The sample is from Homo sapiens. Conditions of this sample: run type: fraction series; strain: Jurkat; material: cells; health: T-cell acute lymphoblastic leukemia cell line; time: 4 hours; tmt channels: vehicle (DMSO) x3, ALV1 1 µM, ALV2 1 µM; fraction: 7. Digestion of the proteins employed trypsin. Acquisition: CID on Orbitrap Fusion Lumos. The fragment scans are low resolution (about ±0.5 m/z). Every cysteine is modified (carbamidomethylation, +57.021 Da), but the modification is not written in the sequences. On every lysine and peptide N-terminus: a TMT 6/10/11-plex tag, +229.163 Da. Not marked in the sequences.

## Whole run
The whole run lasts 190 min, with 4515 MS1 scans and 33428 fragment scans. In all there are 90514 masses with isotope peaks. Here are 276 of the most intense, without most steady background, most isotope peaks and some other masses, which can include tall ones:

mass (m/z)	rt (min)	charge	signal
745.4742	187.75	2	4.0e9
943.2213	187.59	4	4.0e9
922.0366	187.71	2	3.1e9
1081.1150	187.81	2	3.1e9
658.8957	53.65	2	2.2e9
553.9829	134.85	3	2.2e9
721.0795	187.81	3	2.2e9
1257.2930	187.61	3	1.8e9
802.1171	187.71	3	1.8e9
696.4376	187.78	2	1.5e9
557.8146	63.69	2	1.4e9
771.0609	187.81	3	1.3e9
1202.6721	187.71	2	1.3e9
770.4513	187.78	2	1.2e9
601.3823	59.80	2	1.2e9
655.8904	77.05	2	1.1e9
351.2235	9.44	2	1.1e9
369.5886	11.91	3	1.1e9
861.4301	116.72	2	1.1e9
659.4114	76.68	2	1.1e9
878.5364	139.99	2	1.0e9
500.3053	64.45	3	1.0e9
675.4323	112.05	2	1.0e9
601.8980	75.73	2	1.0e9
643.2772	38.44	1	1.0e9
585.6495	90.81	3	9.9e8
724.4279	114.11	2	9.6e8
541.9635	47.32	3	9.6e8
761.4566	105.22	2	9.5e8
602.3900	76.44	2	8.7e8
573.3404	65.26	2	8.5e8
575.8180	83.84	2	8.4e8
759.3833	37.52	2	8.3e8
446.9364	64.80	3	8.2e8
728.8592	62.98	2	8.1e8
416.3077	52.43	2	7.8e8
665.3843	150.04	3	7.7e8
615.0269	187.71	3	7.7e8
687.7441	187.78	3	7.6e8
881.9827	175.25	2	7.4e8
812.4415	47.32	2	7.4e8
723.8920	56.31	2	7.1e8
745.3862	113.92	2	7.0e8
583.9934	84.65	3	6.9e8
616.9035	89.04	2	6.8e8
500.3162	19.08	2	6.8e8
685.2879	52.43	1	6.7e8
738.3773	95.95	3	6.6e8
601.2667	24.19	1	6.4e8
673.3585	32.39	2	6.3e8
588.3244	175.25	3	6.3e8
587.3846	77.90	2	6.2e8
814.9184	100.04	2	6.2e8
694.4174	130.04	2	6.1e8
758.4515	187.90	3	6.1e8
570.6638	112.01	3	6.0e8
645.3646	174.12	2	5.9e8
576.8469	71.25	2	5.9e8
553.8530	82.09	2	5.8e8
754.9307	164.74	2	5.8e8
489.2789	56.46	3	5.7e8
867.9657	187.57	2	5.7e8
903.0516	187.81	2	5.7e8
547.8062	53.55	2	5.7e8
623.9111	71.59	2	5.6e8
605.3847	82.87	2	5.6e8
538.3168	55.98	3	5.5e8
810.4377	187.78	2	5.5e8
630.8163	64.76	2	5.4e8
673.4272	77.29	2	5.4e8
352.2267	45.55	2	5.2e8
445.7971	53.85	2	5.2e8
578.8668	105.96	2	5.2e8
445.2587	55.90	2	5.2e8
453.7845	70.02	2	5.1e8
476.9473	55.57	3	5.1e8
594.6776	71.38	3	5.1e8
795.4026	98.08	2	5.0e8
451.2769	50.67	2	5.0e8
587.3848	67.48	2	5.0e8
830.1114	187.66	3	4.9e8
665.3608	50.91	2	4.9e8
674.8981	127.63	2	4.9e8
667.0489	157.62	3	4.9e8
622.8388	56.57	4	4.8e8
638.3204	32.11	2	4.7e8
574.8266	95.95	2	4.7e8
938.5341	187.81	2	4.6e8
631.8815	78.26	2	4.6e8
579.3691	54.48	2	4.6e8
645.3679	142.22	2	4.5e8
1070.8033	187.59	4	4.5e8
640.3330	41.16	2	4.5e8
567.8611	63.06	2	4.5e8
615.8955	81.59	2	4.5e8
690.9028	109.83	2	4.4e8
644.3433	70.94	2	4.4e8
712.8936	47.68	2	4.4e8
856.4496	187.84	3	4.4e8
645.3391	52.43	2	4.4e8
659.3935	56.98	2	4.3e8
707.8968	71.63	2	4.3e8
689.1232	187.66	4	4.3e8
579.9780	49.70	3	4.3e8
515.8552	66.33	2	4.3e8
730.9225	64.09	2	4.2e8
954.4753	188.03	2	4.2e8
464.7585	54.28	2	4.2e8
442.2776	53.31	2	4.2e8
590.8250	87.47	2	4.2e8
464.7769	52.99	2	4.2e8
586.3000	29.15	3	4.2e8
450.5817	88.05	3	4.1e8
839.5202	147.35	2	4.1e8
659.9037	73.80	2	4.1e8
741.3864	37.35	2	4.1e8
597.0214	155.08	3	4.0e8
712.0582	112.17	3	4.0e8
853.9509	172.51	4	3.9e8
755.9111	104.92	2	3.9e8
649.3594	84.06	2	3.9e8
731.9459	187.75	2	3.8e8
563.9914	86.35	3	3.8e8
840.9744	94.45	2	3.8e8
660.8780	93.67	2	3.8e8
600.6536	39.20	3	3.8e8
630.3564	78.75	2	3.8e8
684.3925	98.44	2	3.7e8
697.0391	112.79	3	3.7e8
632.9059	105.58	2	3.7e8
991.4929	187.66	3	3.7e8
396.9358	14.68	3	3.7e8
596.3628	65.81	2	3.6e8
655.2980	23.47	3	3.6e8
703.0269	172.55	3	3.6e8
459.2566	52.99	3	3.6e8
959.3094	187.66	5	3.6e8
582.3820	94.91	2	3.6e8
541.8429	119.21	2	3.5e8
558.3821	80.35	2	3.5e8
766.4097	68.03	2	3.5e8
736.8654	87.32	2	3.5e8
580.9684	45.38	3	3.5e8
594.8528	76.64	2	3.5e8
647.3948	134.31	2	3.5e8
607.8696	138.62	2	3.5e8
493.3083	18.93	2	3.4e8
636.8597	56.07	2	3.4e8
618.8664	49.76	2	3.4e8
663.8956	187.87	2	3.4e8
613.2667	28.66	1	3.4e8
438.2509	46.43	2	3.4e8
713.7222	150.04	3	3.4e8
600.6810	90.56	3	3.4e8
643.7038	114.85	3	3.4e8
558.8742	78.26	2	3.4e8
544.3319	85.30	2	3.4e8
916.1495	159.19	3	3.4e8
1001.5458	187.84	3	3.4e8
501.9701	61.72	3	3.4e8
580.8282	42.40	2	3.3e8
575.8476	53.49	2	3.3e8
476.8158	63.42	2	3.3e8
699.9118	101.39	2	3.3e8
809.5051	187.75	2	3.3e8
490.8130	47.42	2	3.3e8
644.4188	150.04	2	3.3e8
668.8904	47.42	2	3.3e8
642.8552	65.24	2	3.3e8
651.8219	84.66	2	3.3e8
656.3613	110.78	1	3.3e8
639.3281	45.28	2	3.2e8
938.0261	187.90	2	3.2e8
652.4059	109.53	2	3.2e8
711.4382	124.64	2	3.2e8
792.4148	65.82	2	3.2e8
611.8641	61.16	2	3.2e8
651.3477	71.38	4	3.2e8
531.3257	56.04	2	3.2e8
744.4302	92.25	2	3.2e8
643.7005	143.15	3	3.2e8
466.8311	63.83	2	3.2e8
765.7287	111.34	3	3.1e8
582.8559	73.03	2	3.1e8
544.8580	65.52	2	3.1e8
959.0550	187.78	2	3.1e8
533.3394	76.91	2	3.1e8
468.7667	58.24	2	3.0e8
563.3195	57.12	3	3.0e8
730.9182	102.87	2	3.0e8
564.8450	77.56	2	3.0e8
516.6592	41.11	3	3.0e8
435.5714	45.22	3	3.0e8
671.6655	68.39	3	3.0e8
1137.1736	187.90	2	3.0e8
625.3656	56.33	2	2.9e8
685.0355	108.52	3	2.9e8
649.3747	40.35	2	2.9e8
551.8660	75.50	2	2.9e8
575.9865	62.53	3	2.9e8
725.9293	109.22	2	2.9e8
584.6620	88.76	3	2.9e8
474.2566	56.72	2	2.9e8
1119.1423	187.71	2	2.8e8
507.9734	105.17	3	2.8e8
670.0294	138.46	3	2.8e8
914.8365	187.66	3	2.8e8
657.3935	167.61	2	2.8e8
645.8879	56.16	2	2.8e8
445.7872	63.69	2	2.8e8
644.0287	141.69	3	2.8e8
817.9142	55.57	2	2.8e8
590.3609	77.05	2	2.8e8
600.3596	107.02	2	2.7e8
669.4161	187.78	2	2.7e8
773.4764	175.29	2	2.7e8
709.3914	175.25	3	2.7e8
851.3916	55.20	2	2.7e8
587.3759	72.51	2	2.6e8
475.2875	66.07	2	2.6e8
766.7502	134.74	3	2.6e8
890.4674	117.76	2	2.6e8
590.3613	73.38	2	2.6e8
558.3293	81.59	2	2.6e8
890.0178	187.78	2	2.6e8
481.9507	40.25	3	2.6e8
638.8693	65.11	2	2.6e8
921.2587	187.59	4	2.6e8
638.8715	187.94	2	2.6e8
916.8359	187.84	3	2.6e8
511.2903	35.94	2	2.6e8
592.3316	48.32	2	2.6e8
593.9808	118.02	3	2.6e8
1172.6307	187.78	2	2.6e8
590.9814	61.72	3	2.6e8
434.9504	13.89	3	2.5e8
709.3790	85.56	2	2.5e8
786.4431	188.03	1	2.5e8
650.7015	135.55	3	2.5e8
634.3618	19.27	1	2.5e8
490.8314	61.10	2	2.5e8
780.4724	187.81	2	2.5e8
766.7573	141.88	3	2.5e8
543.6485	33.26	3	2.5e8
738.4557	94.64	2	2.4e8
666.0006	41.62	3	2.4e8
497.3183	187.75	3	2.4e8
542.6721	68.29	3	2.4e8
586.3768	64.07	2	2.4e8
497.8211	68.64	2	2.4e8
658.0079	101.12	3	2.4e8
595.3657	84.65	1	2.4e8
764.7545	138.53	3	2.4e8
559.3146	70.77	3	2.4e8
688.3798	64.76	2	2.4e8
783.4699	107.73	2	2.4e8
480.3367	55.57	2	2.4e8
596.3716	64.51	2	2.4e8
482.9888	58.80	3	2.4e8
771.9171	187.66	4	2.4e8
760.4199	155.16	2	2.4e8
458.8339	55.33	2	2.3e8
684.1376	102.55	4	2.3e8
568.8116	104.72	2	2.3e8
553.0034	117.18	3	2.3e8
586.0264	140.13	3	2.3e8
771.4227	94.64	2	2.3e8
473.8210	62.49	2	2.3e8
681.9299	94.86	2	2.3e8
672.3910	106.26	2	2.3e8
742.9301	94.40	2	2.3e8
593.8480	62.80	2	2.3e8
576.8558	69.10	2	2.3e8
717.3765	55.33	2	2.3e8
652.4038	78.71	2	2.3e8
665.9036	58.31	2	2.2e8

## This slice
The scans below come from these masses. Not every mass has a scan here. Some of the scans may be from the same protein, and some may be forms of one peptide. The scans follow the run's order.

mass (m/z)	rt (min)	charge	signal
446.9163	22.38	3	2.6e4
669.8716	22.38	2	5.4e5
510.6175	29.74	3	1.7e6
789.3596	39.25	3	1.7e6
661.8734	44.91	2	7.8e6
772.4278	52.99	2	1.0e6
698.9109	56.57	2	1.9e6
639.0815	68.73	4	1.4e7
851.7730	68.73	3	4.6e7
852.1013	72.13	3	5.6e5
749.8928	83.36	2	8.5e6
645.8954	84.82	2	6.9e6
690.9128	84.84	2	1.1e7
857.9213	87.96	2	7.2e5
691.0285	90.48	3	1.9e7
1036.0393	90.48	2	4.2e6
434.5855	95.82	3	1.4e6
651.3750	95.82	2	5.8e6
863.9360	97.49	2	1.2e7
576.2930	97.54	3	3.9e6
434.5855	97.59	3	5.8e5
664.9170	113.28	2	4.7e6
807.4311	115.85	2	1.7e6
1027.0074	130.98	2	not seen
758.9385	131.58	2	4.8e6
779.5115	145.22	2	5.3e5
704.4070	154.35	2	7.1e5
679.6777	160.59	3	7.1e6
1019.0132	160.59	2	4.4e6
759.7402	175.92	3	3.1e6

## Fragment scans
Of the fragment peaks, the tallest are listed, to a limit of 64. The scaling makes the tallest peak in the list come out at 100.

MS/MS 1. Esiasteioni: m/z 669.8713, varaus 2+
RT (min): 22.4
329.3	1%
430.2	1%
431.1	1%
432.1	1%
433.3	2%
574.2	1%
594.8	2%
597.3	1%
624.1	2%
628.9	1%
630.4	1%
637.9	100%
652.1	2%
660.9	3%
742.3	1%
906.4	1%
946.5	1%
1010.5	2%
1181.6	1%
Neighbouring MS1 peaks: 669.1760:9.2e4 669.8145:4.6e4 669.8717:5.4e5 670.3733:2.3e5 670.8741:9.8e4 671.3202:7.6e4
ID: VTAEM[+15.9949]EGK (confidence 90%)
Source protein: Uncharacterized protein C19orf47 (C19orf47, Q8N9M1)
Peak identities: 329.3: b1+ | 433.3: y2+ | 630.4: b4+ | 660.9: precursor-H2O++ | 1010.5: y7+

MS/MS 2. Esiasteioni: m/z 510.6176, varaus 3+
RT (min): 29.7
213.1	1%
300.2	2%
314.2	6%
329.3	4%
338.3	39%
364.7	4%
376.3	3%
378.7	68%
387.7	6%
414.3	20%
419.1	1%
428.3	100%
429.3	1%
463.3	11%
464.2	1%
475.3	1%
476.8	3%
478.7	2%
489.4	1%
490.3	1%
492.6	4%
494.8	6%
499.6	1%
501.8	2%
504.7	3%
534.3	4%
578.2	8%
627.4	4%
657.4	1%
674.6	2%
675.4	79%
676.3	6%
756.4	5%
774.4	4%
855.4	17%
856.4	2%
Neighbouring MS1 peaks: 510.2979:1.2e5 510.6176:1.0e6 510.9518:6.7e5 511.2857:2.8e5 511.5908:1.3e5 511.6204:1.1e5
ID: YPHEVPDSK (confidence 99%)
Source protein: MAX gene-associated protein (MGA, Q8IWI9)
Peak identities: 314.2: b3++ | 329.3: y4-H2O++ | 338.3: y4++ | 376.3: y1+ | 378.7: b4++ | 387.7: y5++ | 428.3: b5++ | 463.3: y2+ | 464.2: y2+ isotope | 476.8: b6++ | 504.7: precursor-H2O+++ | 534.3: b7++ | 578.2: y3+ | 627.4: b3+ | 675.4: y4+ | 676.3: y4+ isotope | 756.4: b4+ | 774.4: y5+ | 855.4: b5+ | 856.4: b5+ isotope

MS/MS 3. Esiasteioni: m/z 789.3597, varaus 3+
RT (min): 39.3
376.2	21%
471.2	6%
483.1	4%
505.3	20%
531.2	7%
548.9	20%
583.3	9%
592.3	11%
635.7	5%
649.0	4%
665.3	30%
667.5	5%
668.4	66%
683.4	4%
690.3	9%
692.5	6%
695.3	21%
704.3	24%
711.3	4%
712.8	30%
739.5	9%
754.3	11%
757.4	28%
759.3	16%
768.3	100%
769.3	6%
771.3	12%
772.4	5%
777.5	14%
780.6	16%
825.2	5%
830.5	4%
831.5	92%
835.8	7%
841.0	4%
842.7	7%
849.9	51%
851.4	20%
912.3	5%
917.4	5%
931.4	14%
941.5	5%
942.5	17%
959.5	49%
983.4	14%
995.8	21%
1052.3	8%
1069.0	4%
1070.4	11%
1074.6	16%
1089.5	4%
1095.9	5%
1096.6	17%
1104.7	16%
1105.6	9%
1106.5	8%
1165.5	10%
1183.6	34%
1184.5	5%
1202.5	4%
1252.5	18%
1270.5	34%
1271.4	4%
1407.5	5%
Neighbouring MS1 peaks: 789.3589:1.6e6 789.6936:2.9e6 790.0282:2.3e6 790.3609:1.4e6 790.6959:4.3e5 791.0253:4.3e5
ID: CCDCSASLSHQYYEK (confidence 99%)
Source protein: LIM domain kinase 1 (LIMK1, P53667)
Peak identities: 376.2: y1+ | 505.3: y2+ | 548.9: y6++ | 583.3: b8-H2O++ or y7-H2O++ | 592.3: y7++ or b8++ | 635.7: b9++ | 649.0: y8++ | 665.3: b3+ | 668.4: y3+ | 683.4: y9-H2O++ | 692.5: y9++ | 695.3: b10-H2O++ | 704.3: b10++ | 759.3: b11-H2O++ | 768.3: b11++ | 771.3: y11++ | 825.2: b4+ | 831.5: y4+ | 841.0: b12-H2O++ | 849.9: b12++ | 851.4: y12++ | 912.3: b5+ | 931.4: b13++ | 941.5: y5-H2O+ | 942.5: y5-NH3+ | 959.5: y5+ | 983.4: b6+ | 995.8: b14++ | 1070.4: b7+ | 1096.6: y6+ | 1165.5: b8-H2O+ or y7-H2O+ | 1183.6: y7+ or b8+ | 1270.5: b9+ | 1271.4: b9+ isotope | 1407.5: b10+

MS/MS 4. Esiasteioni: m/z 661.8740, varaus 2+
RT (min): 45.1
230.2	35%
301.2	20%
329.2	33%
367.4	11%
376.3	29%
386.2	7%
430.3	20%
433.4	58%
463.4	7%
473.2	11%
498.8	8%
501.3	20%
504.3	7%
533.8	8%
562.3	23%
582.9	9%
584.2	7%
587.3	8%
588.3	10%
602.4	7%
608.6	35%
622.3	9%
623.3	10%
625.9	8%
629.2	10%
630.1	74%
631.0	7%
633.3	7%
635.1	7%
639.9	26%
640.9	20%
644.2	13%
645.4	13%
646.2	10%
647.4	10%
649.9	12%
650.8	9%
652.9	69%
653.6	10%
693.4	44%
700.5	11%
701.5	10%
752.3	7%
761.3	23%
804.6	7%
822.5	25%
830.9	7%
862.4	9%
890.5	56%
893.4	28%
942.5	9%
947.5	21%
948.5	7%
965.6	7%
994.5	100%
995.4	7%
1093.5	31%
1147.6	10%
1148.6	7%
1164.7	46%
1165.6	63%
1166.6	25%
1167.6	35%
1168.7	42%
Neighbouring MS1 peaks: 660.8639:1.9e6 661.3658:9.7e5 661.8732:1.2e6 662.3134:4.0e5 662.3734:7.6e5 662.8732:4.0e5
Compared with scan 1, the neutral mass is about 15.99 Da lighter. The peaks in common include that scan's b1+ and y2+. Moved by the same mass: scan 1's y7+ to 994.5.
ID: VTAEMEGK (confidence 99%)
Source protein: Uncharacterized protein C19orf47 (C19orf47, Q8N9M1)
Peak identities: 301.2: a1+ | 329.2: b1+ | 376.3: y1+ | 430.3: b2+ | 433.4: y2+ | 473.2: a3+ | 501.3: b3+ | 562.3: y3+ | 602.4: a4+ | 652.9: precursor-H2O++ | 693.4: y4+ | 761.3: b5+ | 822.5: y5+ | 862.4: a6+ | 890.5: b6+ | 893.4: y6+ | 947.5: b7+ | 948.5: b7+ isotope | 994.5: y7+ | 995.4: y7+ isotope

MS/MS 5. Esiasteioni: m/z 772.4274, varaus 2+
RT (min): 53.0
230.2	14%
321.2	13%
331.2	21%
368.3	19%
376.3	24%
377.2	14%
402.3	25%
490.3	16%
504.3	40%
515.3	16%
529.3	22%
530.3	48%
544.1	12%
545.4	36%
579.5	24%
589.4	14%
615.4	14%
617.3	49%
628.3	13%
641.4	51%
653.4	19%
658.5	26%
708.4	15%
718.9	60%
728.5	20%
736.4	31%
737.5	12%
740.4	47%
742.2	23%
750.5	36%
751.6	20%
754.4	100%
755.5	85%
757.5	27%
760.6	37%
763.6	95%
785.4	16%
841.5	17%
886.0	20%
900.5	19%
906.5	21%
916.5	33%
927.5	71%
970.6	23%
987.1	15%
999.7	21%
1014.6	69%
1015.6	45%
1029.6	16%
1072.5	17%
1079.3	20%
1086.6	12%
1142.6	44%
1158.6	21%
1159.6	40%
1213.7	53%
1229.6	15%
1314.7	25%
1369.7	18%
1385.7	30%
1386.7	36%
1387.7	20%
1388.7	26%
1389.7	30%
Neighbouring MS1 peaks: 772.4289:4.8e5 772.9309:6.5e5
ID: TAQSPAMVGSPIR (confidence 99%)
Source protein: Transcription initiation factor TFIID subunit 3 (TAF3, Q5VWG9)
Peak identities: 331.2: b1+ | 368.3: y3-NH3+ | 402.3: b2+ | 529.3: y5+ | 530.3: b3+ | 589.4: a4+ | 617.3: b4+ | 628.3: y6+ | 757.5: a6+ | 763.6: precursor-H2O++ | 785.4: b6+ | 916.5: b7+ | 927.5: y9+ | 1014.6: y10+ | 1072.5: b9+ | 1142.6: y11+ | 1159.6: b10+ | 1213.7: y12+ | 1369.7: b12+

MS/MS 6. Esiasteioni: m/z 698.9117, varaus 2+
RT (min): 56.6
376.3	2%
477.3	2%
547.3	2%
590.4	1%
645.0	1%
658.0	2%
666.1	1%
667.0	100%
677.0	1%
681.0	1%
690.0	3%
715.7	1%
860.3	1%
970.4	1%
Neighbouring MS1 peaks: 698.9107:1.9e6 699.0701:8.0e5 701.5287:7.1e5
ID: STEM[+15.9949]ILTK (confidence 90%)
Source protein: MAX gene-associated protein (MGA, Q8IWI9)
Peak identities: 376.3: y1+ | 477.3: y2+ | 590.4: y3+ | 690.0: precursor-H2O++

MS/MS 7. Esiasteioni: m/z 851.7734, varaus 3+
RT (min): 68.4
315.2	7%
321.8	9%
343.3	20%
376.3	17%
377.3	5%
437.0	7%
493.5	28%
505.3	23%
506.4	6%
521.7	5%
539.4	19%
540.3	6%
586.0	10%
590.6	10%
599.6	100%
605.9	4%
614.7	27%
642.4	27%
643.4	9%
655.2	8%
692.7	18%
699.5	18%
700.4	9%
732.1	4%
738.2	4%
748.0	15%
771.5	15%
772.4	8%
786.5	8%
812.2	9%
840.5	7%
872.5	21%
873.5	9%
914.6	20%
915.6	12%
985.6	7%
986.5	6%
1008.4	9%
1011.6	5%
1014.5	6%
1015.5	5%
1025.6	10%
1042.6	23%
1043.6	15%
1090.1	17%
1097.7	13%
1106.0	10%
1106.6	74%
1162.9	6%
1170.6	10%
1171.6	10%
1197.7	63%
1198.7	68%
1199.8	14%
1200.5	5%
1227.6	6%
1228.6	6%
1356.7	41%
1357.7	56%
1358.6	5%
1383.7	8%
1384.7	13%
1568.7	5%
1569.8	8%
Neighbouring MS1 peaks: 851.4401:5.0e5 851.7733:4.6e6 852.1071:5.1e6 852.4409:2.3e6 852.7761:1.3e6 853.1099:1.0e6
ID: LPVCSQQQGEPDLTEHEK (confidence 99%)
Source protein: Coiled-coil domain-containing protein 97 (CCDC97, Q96F63)
Peak identities: 315.2: a1+ | 321.8: y3++ | 343.3: b1+ | 376.3: y1+ | 377.3: y1+ isotope | 493.5: y6++ | 505.3: y2+ | 506.4: y2+ isotope | 539.4: b3+ | 540.3: b3+ isotope | 586.0: b8++ | 599.6: y8++ | 614.7: b9++ | 642.4: y3+ | 643.4: y3+ isotope | 692.7: y10++ | 699.5: b4+ | 700.4: b4+ isotope | 771.5: y4+ | 772.4: y4+ isotope | 786.5: b5+ | 872.5: y5+ | 873.5: y5+ isotope | 914.6: b6+ | 915.6: b6+ isotope | 985.6: y6+ | 1008.4: y15++ | 1014.5: a7+ | 1042.6: b7+ | 1043.6: b7+ isotope | 1106.0: y17++ | 1170.6: b8+ | 1197.7: y8+ | 1227.6: b9+ | 1228.6: b9+ isotope | 1356.7: b10+ | 1383.7: y10+ | 1568.7: b12+

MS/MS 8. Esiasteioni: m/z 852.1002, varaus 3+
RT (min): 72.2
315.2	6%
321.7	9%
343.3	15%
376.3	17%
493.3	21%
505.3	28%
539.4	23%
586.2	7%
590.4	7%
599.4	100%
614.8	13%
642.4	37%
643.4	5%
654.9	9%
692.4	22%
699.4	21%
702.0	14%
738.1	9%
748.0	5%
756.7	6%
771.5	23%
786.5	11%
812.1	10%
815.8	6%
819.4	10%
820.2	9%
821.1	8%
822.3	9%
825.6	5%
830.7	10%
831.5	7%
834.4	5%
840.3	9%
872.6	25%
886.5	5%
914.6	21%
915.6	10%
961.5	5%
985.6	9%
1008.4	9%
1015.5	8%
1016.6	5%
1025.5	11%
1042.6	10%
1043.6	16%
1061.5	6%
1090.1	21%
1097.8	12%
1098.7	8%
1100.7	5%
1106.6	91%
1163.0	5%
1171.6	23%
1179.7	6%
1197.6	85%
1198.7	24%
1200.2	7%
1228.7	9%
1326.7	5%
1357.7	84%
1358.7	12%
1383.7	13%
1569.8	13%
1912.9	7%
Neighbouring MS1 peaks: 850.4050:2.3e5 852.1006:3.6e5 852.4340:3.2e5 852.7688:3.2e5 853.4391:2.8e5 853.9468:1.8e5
Relative to scan 7, the neutral mass is about 0.98 Da heavier. Recurring here: scan 7's y5+, y6+, y6++, y8+, y8++, y10+, y10++ and y15++.
ID: LPVCSQQQ[+0.9840]GEPDLTEHEK (confidence 50%); alternatively LPVCSQQ[+0.9840]QGEPDLTEHEK (confidence 30%); alternatively LPVCSQ[+0.9840]QQGEPDLTEHEK (confidence 20%)
Source protein: Coiled-coil domain-containing protein 97 (CCDC97, Q96F63)
Peak identities (best match): 315.2: a1+ | 321.7: y3++ | 343.3: b1+ | 376.3: y1+ | 493.3: y6++ | 505.3: y2+ | 539.4: b3+ | 586.2: b8++ | 599.4: y8++ | 614.8: b9++ | 642.4: y3+ | 643.4: y3+ isotope | 654.9: y9-H2O++ | 692.4: y10++ | 699.4: b4+ | 738.1: y17+++ | 748.0: y11-H2O++ | 756.7: y11++ | 771.5: y4+ | 786.5: b5+ | 812.1: y12-H2O++ | 872.6: y5+ | 886.5: a6+ | 914.6: b6+ | 915.6: b6+ isotope | 985.6: y6+ | 1008.4: y15++ | 1025.5: b16++ or b7-NH3+ | 1042.6: b7+ | 1090.1: b17++ | 1097.8: y17-H2O++ | 1100.7: y7+ | 1106.6: y17++ | 1171.6: b8+ | 1179.7: y8-H2O+ | 1197.6: y8+ | 1198.7: y8+ isotope | 1228.7: b9+ | 1326.7: y9+ | 1357.7: b10+ | 1358.7: b10+ isotope | 1383.7: y10+ | 1569.8: b12+ | 1912.9: b15+

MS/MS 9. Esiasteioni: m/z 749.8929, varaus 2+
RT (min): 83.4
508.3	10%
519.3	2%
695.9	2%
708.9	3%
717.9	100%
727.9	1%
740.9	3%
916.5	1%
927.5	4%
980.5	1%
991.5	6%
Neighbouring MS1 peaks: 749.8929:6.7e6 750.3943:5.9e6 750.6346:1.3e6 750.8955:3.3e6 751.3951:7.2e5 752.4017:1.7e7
ID: TSTPM[+15.9949]IDSFVR (confidence 60%)
Source protein: Ubiquitin carboxyl-terminal hydrolase 10 (USP10, Q14694), if the peptide is right
Peak identities: 508.3: y4+ | 519.3: b3+ | 740.9: precursor-H2O++ | 991.5: b7+

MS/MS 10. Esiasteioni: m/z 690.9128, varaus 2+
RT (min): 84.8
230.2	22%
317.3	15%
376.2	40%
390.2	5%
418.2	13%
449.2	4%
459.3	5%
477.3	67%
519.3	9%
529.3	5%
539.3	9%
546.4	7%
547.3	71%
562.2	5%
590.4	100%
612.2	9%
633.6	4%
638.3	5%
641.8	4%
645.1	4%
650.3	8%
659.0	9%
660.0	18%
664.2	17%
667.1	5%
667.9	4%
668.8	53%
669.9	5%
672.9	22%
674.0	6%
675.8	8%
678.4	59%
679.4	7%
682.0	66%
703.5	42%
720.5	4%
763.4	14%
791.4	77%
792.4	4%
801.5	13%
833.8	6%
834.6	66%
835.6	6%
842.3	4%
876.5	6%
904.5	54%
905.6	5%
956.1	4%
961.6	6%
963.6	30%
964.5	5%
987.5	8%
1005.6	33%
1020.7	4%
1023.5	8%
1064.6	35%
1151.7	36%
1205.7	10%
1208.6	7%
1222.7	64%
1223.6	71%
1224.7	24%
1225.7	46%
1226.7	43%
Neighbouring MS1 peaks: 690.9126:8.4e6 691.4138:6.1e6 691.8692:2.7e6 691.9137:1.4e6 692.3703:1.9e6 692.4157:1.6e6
Relative to scan 6, the neutral mass is about 16.00 Da lighter. Shared peaks include that scan's y1+, y2+ and y3+.
ID: STEMILTK (confidence 99%)
Source protein: MAX gene-associated protein (MGA, Q8IWI9)
Peak identities: 317.3: b1+ | 376.2: y1+ | 390.2: a2+ | 418.2: b2+ | 459.3: y2-H2O+ | 477.3: y2+ | 519.3: a3+ | 529.3: b3-H2O+ | 547.3: b3+ | 590.4: y3+ | 650.3: a4+ | 678.4: b4+ | 679.4: b4+ isotope | 682.0: precursor-H2O++ | 703.5: y4+ | 763.4: a5+ | 791.4: b5+ | 792.4: b5+ isotope | 834.6: y5+ | 835.6: y5+ isotope | 876.5: a6+ | 904.5: b6+ | 905.6: b6+ isotope | 963.6: y6+ | 964.5: y6+ isotope | 987.5: b7-H2O+ | 1005.6: b7+ | 1064.6: y7+

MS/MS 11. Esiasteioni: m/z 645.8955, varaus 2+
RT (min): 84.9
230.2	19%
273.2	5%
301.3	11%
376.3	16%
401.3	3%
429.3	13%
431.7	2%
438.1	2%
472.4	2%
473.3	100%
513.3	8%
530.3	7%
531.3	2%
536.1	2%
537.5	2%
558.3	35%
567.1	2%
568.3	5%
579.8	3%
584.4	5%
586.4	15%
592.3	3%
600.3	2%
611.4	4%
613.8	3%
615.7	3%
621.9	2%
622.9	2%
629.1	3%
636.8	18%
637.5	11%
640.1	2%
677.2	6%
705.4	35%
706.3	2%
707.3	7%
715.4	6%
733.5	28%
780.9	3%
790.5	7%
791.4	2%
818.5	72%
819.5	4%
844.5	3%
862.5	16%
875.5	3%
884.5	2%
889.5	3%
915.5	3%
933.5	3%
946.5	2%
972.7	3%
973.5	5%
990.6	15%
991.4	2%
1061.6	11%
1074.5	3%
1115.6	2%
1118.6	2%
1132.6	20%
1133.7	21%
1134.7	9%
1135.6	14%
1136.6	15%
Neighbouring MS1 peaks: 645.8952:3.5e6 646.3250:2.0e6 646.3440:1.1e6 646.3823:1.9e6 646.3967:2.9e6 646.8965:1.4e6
ID: AQEFLPK (confidence 99%)
Source protein: MAX gene-associated protein (MGA, Q8IWI9)
Peak identities: 273.2: a1+ | 301.3: b1+ | 376.3: y1+ | 401.3: a2+ | 429.3: b2+ | 473.3: y2+ | 530.3: a3+ | 558.3: b3+ | 568.3: y3-H2O+ | 586.4: y3+ | 636.8: precursor-H2O++ | 705.4: b4+ | 706.3: b4+ isotope | 733.5: y4+ | 790.5: a5+ | 818.5: b5+ | 819.5: b5+ isotope | 844.5: y5-H2O+ | 862.5: y5+ | 915.5: b6+ | 973.5: y6-NH3+ | 990.6: y6+ | 991.4: y6+ isotope

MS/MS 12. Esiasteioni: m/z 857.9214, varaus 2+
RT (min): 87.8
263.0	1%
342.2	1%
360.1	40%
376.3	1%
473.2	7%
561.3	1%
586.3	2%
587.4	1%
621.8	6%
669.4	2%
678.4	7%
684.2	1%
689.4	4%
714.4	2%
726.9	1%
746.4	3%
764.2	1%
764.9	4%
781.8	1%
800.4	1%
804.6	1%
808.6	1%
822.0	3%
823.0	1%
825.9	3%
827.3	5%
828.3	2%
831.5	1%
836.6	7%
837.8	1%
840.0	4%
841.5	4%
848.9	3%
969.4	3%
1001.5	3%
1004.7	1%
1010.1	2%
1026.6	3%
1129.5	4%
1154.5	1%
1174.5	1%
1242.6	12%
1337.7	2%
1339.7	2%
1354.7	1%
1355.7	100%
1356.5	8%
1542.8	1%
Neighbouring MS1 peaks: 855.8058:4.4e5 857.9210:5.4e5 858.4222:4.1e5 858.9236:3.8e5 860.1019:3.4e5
ID: DSEQGPGTQLLPDE (confidence 99%)
Source protein: Lymphocyte transmembrane adapter 1 (LAX1, Q8IWV1)
Peak identities: 263.0: y2+ | 360.1: y3+ | 473.2: y4+ | 561.3: b3+ | 586.3: y5+ | 689.4: b4+ | 714.4: y6+ | 746.4: b5+ | 848.9: precursor-H2O++ | 969.4: y9+ | 1001.5: b8+ | 1026.6: y10+ | 1129.5: b9+ | 1242.6: b10+ | 1337.7: b11-H2O+ | 1355.7: b11+ | 1356.5: b11+ isotope

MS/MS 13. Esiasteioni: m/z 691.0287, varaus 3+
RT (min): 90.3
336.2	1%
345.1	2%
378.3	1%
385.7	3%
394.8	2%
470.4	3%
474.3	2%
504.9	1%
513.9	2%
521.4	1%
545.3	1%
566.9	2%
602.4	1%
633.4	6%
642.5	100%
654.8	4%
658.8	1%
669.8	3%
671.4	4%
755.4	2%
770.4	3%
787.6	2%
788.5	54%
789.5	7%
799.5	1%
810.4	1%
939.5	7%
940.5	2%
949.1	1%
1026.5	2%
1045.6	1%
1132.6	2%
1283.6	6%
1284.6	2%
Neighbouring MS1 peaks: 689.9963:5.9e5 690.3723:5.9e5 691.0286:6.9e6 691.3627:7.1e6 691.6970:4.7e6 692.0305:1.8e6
ID: AATESVPCSPSPLAGEIR (confidence 99%)
Source protein: Uncharacterized protein C19orf47 (C19orf47, Q8N9M1)
Peak identities: 470.4: y9++ | 474.3: y4+ | 513.9: y10++ | 545.3: y5+ | 566.9: b9++ | 602.4: b4+ | 633.4: y12-H2O++ | 642.5: y12++ | 671.4: b5-H2O+ | 755.4: y7+ | 770.4: b6-H2O+ | 788.5: b6+ | 789.5: b6+ isotope | 939.5: y9+ | 940.5: y9+ isotope | 1026.5: y10+ | 1045.6: b8+ | 1132.6: b9+ | 1283.6: y12+ | 1284.6: y12+ isotope

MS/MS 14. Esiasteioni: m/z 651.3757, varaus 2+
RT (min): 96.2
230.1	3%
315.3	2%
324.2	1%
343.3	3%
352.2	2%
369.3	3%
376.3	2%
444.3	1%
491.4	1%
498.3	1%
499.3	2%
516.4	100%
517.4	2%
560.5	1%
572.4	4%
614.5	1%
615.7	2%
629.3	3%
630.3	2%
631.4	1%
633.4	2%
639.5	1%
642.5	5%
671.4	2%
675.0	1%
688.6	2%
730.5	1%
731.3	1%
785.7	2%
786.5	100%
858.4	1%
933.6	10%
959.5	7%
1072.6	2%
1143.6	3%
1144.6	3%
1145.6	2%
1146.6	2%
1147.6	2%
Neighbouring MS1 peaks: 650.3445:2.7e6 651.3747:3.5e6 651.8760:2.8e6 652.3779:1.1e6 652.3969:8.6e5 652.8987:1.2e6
ID: ITQVDFPPR (confidence 99%)
Source protein: Cytoplasmic dynein 1 intermediate chain 2 (DYNC1I2, Q13409)
Peak identities: 343.3: b1+ | 352.2: y3-NH3+ | 369.3: y3+ | 444.3: b2+ | 516.4: y4+ | 517.4: y4+ isotope | 572.4: b3+ | 642.5: precursor-H2O++ | 671.4: b4+ | 786.5: b5+ | 933.6: b6+ | 959.5: y8+

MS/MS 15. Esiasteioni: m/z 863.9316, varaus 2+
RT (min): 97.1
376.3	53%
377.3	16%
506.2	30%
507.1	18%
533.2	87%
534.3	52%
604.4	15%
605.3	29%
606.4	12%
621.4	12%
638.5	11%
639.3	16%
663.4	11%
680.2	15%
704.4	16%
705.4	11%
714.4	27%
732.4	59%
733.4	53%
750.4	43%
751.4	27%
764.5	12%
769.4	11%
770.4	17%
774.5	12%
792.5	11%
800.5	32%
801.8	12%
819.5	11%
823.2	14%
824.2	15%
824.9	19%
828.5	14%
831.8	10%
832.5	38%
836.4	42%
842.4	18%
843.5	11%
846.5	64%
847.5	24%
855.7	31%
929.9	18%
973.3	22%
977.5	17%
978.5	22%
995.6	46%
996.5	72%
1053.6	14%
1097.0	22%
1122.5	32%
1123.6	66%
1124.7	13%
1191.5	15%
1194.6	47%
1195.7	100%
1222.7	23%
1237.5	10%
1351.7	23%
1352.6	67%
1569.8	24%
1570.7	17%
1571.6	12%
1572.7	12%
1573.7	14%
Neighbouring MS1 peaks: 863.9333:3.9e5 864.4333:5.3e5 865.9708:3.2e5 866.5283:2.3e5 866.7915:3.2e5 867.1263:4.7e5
ID: MGDAQPEMFDK (confidence 99%)
Source protein: tRNA (cytosine(34)-C(5))-methyltransferase, mitochondrial (NSUN3, Q9H649)
Peak identities: 376.3: y1+ | 377.3: y1+ isotope | 533.2: b3+ | 604.4: b4+ | 621.4: y3-NH3+ | 638.5: y3+ | 704.4: a5+ | 714.4: b5-H2O+ | 732.4: b5+ | 769.4: y4+ | 978.5: y6-NH3+ | 995.6: y6+ | 1123.6: y7+ | 1124.7: y7+ isotope | 1194.6: y8+ | 1351.7: b10+

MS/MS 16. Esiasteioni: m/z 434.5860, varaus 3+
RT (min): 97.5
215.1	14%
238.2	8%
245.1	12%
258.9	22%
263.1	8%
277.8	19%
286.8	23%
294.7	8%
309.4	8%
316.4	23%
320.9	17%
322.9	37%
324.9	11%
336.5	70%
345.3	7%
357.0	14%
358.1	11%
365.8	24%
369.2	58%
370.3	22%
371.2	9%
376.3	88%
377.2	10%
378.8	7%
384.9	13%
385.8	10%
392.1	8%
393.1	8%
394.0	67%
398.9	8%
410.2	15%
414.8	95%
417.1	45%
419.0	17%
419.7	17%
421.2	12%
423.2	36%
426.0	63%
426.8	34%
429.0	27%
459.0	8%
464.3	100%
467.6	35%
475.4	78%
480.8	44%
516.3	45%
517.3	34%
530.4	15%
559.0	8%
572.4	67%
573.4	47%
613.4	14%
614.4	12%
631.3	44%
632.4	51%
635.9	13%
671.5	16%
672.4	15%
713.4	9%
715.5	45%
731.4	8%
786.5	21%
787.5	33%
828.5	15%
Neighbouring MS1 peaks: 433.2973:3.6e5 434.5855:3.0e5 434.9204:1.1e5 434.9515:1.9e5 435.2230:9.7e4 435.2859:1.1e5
The same neutral mass as scan 14, at another charge. Shared peaks include scan 14's b3+, b4+, b5+, y3+ and y4+.
ID: ITQVDFPPR (confidence 99%)
Source protein: Cytoplasmic dynein 1 intermediate chain 2 (DYNC1I2, Q13409)
Peak identities: 258.9: y4++ | 316.4: y5++ | 336.5: b4++ | 365.8: y6++ | 369.2: y3+ | 384.9: b5-H2O++ | 394.0: b5++ | 467.6: b6++ | 516.3: y4+ | 572.4: b3+ | 631.3: y5+ | 671.5: b4+ | 786.5: b5+

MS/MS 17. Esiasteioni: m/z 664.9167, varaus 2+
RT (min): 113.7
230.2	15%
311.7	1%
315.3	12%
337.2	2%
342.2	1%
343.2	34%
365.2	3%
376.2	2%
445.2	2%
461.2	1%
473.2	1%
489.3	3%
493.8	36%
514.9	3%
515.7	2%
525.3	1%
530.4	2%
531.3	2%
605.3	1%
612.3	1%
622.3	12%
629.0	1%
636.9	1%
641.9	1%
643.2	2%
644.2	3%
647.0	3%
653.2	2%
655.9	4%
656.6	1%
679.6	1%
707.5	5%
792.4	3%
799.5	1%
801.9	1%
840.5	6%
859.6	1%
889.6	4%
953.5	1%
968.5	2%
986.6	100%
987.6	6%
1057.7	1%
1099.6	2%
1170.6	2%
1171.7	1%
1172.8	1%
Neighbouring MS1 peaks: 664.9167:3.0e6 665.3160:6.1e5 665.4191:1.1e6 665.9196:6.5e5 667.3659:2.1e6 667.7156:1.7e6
ID: IPPGIPPGVPR (confidence 99%)
Source protein: a variant or close relative of Dynamin-2 (DNM2, P50570)
Peak identities: 315.3: a1+ | 343.2: b1+ | 493.8: y10++ | 622.3: y6+ | 655.9: precursor-H2O++ | 707.5: b5+ | 792.4: y8+ | 889.6: y9+ | 986.6: y10+ | 987.6: y10+ isotope

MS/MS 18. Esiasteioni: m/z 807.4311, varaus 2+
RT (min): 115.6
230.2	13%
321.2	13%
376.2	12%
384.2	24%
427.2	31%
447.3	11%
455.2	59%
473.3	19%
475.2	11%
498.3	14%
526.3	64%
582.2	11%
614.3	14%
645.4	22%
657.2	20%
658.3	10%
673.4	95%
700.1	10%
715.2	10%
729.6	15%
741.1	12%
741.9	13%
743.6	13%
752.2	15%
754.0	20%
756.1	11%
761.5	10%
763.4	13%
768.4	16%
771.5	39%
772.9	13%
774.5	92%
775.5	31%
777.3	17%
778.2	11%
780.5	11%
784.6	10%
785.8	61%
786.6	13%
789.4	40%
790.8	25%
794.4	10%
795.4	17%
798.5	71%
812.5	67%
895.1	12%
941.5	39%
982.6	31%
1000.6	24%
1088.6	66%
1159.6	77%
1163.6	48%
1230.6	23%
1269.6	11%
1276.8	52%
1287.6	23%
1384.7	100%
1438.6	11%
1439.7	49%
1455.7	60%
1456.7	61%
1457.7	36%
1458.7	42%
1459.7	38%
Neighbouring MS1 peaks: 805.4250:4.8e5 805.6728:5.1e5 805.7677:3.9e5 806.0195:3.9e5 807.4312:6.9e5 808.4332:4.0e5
ID: PGAAFEPTYIYR (confidence 99%)
Source protein: Ubiquitin carboxyl-terminal hydrolase 10 (USP10, Q14694)
Peak identities: 321.2: y2-NH3+ | 384.2: b2+ | 427.2: a3+ | 455.2: b3+ | 498.3: a4+ | 526.3: b4+ | 614.3: y4+ | 645.4: a5+ | 673.4: b5+ | 794.4: y6-H2O+ | 795.4: y6-NH3+ | 798.5: precursor-H2O++ | 812.5: y6+ | 941.5: y7+ | 982.6: b8-H2O+ | 1000.6: b8+ | 1088.6: y8+ | 1159.6: y9+ | 1163.6: b9+ | 1230.6: y10+ | 1269.6: y11-H2O+ | 1276.8: b10+ | 1287.6: y11+ | 1439.7: b11+

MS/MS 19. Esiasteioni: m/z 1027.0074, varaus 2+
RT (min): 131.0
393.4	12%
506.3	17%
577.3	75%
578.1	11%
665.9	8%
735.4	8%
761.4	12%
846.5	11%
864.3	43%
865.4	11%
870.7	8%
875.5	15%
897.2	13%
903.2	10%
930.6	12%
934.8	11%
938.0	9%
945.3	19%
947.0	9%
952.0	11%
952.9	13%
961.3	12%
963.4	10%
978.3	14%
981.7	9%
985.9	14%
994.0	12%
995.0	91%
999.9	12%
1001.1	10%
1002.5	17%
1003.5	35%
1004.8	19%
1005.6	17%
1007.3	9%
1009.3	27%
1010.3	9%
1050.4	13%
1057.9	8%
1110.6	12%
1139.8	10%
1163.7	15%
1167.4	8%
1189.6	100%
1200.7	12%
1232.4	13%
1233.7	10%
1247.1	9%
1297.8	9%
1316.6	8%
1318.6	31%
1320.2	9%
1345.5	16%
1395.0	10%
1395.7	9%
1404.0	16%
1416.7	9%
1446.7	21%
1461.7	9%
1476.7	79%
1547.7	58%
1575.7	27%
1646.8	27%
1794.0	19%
ID: YLAPSNQSVEQEAM[+15.9949]QL (confidence 99%)
Source protein: GPN-loop GTPase 2 (GPN2, Q9H9Y4)
Peak identities: 506.3: b2+ | 577.3: b3+ | 735.4: y6+ | 761.4: b5+ | 864.3: y7+ | 865.4: y7+ isotope | 875.5: b6+ | 963.4: y8+ | 1003.5: b7+ | 1050.4: y9+ | 1189.6: b9+ | 1318.6: b10+ | 1446.7: b11+ | 1476.7: y13+ | 1547.7: y14+ | 1575.7: b12+ | 1646.8: b13+ | 1794.0: b14+

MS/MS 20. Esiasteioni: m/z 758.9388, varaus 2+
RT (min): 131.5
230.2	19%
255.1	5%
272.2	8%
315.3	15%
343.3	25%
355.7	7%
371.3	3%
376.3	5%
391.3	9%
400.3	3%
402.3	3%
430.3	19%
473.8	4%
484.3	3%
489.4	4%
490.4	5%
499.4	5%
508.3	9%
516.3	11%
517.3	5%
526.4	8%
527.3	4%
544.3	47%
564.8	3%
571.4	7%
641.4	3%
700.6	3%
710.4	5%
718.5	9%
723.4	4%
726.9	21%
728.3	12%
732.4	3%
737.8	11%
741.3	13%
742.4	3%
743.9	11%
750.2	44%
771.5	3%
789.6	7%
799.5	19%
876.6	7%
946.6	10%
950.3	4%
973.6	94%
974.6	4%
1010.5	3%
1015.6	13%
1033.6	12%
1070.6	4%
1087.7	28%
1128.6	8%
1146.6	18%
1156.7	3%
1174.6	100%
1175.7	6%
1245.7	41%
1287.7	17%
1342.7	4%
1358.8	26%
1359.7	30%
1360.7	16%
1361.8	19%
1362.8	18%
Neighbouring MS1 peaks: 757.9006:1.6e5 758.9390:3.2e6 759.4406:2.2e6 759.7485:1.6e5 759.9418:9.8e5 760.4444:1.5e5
ID: ISNPSAFSIVPR (confidence 99%)
Source protein: MAX gene-associated protein (MGA, Q8IWI9)
Peak identities: 255.1: y2-NH3+ | 272.2: y2+ | 315.3: a1+ | 343.3: b1+ | 371.3: y3+ | 402.3: a2+ | 430.3: b2+ | 484.3: y4+ | 516.3: a3+ | 526.4: b3-H2O+ | 544.3: b3+ | 571.4: y5+ | 641.4: b4+ | 710.4: b5-H2O+ | 718.5: y6+ | 728.3: b5+ | 750.2: precursor-H2O++ | 789.6: y7+ | 799.5: b6+ | 876.6: y8+ | 946.6: b7+ | 973.6: y9+ | 974.6: y9+ isotope | 1015.6: b8-H2O+ | 1033.6: b8+ | 1070.6: y10-NH3+ | 1087.7: y10+ | 1128.6: b9-H2O+ | 1146.6: b9+ | 1156.7: y11-H2O+ | 1174.6: y11+ | 1175.7: y11+ isotope | 1245.7: b10+ | 1342.7: b11+

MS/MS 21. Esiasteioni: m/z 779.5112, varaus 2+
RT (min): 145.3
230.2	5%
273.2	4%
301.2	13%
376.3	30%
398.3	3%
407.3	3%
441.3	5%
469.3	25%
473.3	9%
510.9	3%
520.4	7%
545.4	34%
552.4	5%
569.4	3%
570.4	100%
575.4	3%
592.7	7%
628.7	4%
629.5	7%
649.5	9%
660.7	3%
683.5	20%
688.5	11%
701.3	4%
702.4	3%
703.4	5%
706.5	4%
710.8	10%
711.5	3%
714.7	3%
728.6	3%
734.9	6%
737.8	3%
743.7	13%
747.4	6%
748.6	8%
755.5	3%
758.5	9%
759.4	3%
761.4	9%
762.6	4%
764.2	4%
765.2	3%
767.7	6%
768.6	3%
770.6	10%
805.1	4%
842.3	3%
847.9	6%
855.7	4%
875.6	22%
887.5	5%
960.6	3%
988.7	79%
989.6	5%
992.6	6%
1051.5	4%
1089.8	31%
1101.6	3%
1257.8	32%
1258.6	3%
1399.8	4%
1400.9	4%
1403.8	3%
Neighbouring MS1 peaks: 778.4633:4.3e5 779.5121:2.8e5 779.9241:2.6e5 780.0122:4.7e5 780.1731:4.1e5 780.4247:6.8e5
ID: APAPPLVLPPK (confidence 99%)
Source protein: Transcription initiation factor TFIID subunit 3 (TAF3, Q5VWG9)
Peak identities: 273.2: a1+ | 301.2: b1+ | 376.3: y1+ | 398.3: b2+ | 441.3: a3+ | 469.3: b3+ | 473.3: y2+ | 545.4: y8++ | 552.4: y3-H2O+ | 570.4: y3+ | 629.5: y10++ | 683.5: y4+ | 748.6: a6+ | 758.5: b6-H2O+ | 759.4: b6-H2O+ isotope | 770.6: precursor-H2O++ | 875.6: b7+ | 988.7: b8+ | 989.6: b8+ isotope | 992.6: y7+ | 1089.8: y8+ | 1257.8: y10+

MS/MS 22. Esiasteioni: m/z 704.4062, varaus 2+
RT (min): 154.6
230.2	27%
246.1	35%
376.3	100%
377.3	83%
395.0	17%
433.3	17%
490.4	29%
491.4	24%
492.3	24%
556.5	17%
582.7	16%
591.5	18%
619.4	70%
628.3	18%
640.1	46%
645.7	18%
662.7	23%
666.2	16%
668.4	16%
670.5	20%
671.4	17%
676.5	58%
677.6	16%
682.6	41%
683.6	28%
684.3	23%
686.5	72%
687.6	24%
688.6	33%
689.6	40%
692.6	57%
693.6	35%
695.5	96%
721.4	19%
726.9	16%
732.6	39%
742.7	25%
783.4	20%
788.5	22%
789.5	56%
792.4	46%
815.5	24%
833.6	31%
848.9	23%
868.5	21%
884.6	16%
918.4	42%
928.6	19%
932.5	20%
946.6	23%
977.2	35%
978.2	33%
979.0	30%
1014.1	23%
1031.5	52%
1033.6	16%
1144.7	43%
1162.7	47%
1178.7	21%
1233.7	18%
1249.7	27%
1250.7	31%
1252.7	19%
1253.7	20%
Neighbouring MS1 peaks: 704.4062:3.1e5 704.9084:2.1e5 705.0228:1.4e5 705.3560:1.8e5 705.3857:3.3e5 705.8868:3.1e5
ID: FLEITISEAR (confidence 99%)
Source protein: Myb/SANT-like DNA-binding domain-containing protein 2 (MSANTD2, Q6P1R3)
Peak identities: 246.1: y2+ | 490.4: b2+ | 591.5: a3+ | 619.4: b3+ | 676.5: y6+ | 677.6: y6+ isotope | 695.5: precursor-H2O++ | 732.6: b4+ | 789.5: y7+ | 815.5: b5-H2O+ | 833.6: b5+ | 918.4: y8+ | 928.6: b6-H2O+ | 946.6: b6+ | 1031.5: y9+ | 1033.6: b7+ | 1144.7: b8-H2O+ | 1162.7: b8+ | 1233.7: b9+

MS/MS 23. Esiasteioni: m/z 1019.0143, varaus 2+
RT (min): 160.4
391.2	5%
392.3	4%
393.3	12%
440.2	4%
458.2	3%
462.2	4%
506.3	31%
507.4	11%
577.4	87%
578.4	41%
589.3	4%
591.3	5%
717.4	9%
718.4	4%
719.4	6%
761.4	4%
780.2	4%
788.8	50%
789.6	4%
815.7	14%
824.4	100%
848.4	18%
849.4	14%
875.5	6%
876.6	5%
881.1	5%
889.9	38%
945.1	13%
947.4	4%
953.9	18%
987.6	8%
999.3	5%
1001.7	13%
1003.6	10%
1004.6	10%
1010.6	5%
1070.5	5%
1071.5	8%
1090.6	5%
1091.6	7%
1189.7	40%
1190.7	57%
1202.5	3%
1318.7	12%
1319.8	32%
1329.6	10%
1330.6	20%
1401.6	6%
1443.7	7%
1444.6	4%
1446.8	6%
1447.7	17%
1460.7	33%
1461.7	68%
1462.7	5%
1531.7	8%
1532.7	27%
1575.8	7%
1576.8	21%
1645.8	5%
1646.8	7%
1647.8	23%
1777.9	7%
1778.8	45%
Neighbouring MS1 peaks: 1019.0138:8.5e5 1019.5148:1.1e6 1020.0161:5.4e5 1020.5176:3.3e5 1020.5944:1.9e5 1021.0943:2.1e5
Relative to scan 19, the neutral mass is about 15.99 Da lighter. The peaks in common include scan 19's b5+, b6+, b7+, b9+, b10+, b11+, b12+ and b13+. Shifted by that mass: that scan's b14+ to 1777.9, y6+ to 719.4, y7+ to 848.4, y8+ to 947.4, y13+ to 1460.7.
ID: YLAPSNQSVEQEAMQL (confidence 99%)
Source protein: GPN-loop GTPase 2 (GPN2, Q9H9Y4)
Peak identities: 391.2: y3+ | 393.3: b1+ | 462.2: y4+ | 506.3: b2+ | 507.4: b2+ isotope | 577.4: b3+ | 578.4: b3+ isotope | 591.3: y5+ | 719.4: y6+ | 761.4: b5+ | 848.4: y7+ | 875.5: b6+ | 947.4: y8+ | 1003.6: b7+ | 1090.6: b8+ | 1189.7: b9+ | 1318.7: b10+ | 1443.7: y13-NH3+ | 1444.6: y13-NH3+ isotope | 1446.8: b11+ | 1460.7: y13+ | 1531.7: y14+ | 1575.8: b12+ | 1646.8: b13+ | 1777.9: b14+

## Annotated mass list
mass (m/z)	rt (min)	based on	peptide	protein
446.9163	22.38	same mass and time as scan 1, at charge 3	VTAEM[+15.9949]EGK	C19orf47
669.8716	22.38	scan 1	VTAEM[+15.9949]EGK	C19orf47
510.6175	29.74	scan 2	YPHEVPDSK	MGA
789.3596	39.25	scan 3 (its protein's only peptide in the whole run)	CCDCSASLSHQYYEK	LIMK1 (rests on one peptide)
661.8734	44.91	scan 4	VTAEMEGK	C19orf47
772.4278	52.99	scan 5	TAQSPAMVGSPIR	TAF3
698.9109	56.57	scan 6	STEM[+15.9949]ILTK	MGA
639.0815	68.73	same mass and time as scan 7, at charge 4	LPVCSQQQGEPDLTEHEK	CCDC97
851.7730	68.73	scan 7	LPVCSQQQGEPDLTEHEK	CCDC97
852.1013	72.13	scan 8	LPVCSQQQ[+0.9840]GEPDLTEHEK (site uncertain)	CCDC97
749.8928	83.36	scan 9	TSTPM[+15.9949]IDSFVR (uncertain)	USP10, if the peptide is right
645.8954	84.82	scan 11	AQEFLPK	MGA
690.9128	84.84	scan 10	STEMILTK	MGA
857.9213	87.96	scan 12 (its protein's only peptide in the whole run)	DSEQGPGTQLLPDE	LAX1 (rests on one peptide)
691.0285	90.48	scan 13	AATESVPCSPSPLAGEIR	C19orf47
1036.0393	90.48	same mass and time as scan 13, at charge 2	AATESVPCSPSPLAGEIR	C19orf47
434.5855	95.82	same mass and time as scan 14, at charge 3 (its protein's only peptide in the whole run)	ITQVDFPPR	DYNC1I2 (rests on one peptide)
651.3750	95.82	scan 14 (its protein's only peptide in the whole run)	ITQVDFPPR	DYNC1I2 (rests on one peptide)
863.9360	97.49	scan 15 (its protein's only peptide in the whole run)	MGDAQPEMFDK	NSUN3 (rests on one peptide)
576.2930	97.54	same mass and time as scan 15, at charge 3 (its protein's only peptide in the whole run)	MGDAQPEMFDK	NSUN3 (rests on one peptide)
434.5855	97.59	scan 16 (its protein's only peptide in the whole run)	ITQVDFPPR	DYNC1I2 (rests on one peptide)
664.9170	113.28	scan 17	IPPGIPPGVPR	a variant or close relative of DNM2
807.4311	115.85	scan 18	PGAAFEPTYIYR	USP10
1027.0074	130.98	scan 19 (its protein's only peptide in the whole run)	YLAPSNQSVEQEAM[+15.9949]QL	GPN2 (rests on one peptide)
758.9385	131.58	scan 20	ISNPSAFSIVPR	MGA
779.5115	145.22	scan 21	APAPPLVLPPK	TAF3
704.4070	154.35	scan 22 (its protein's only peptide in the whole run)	FLEITISEAR	MSANTD2 (rests on one peptide)
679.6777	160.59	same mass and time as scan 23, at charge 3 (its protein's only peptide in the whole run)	YLAPSNQSVEQEAMQL	GPN2 (rests on one peptide)
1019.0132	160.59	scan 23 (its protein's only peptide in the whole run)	YLAPSNQSVEQEAMQL	GPN2 (rests on one peptide)
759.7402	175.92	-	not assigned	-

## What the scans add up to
- Scans 1, 4 and 13: 2 peptides of Uncharacterized protein C19orf47 (C19orf47, Q8N9M1). These scans cover residues 116-133 and 203-210 of its 422 residues.
- Scans 2, 6, 10, 11 and 20: 4 peptides of MAX gene-associated protein (MGA, Q8IWI9). These scans cover residues 92-99, 2247-2258, 2671-2679 and 2739-2745 of its 3065 residues.
- Scans 5 and 21: 2 peptides of Transcription initiation factor TFIID subunit 3 (TAF3, Q5VWG9). These scans cover residues 288-300 and 649-659 of its 929 residues.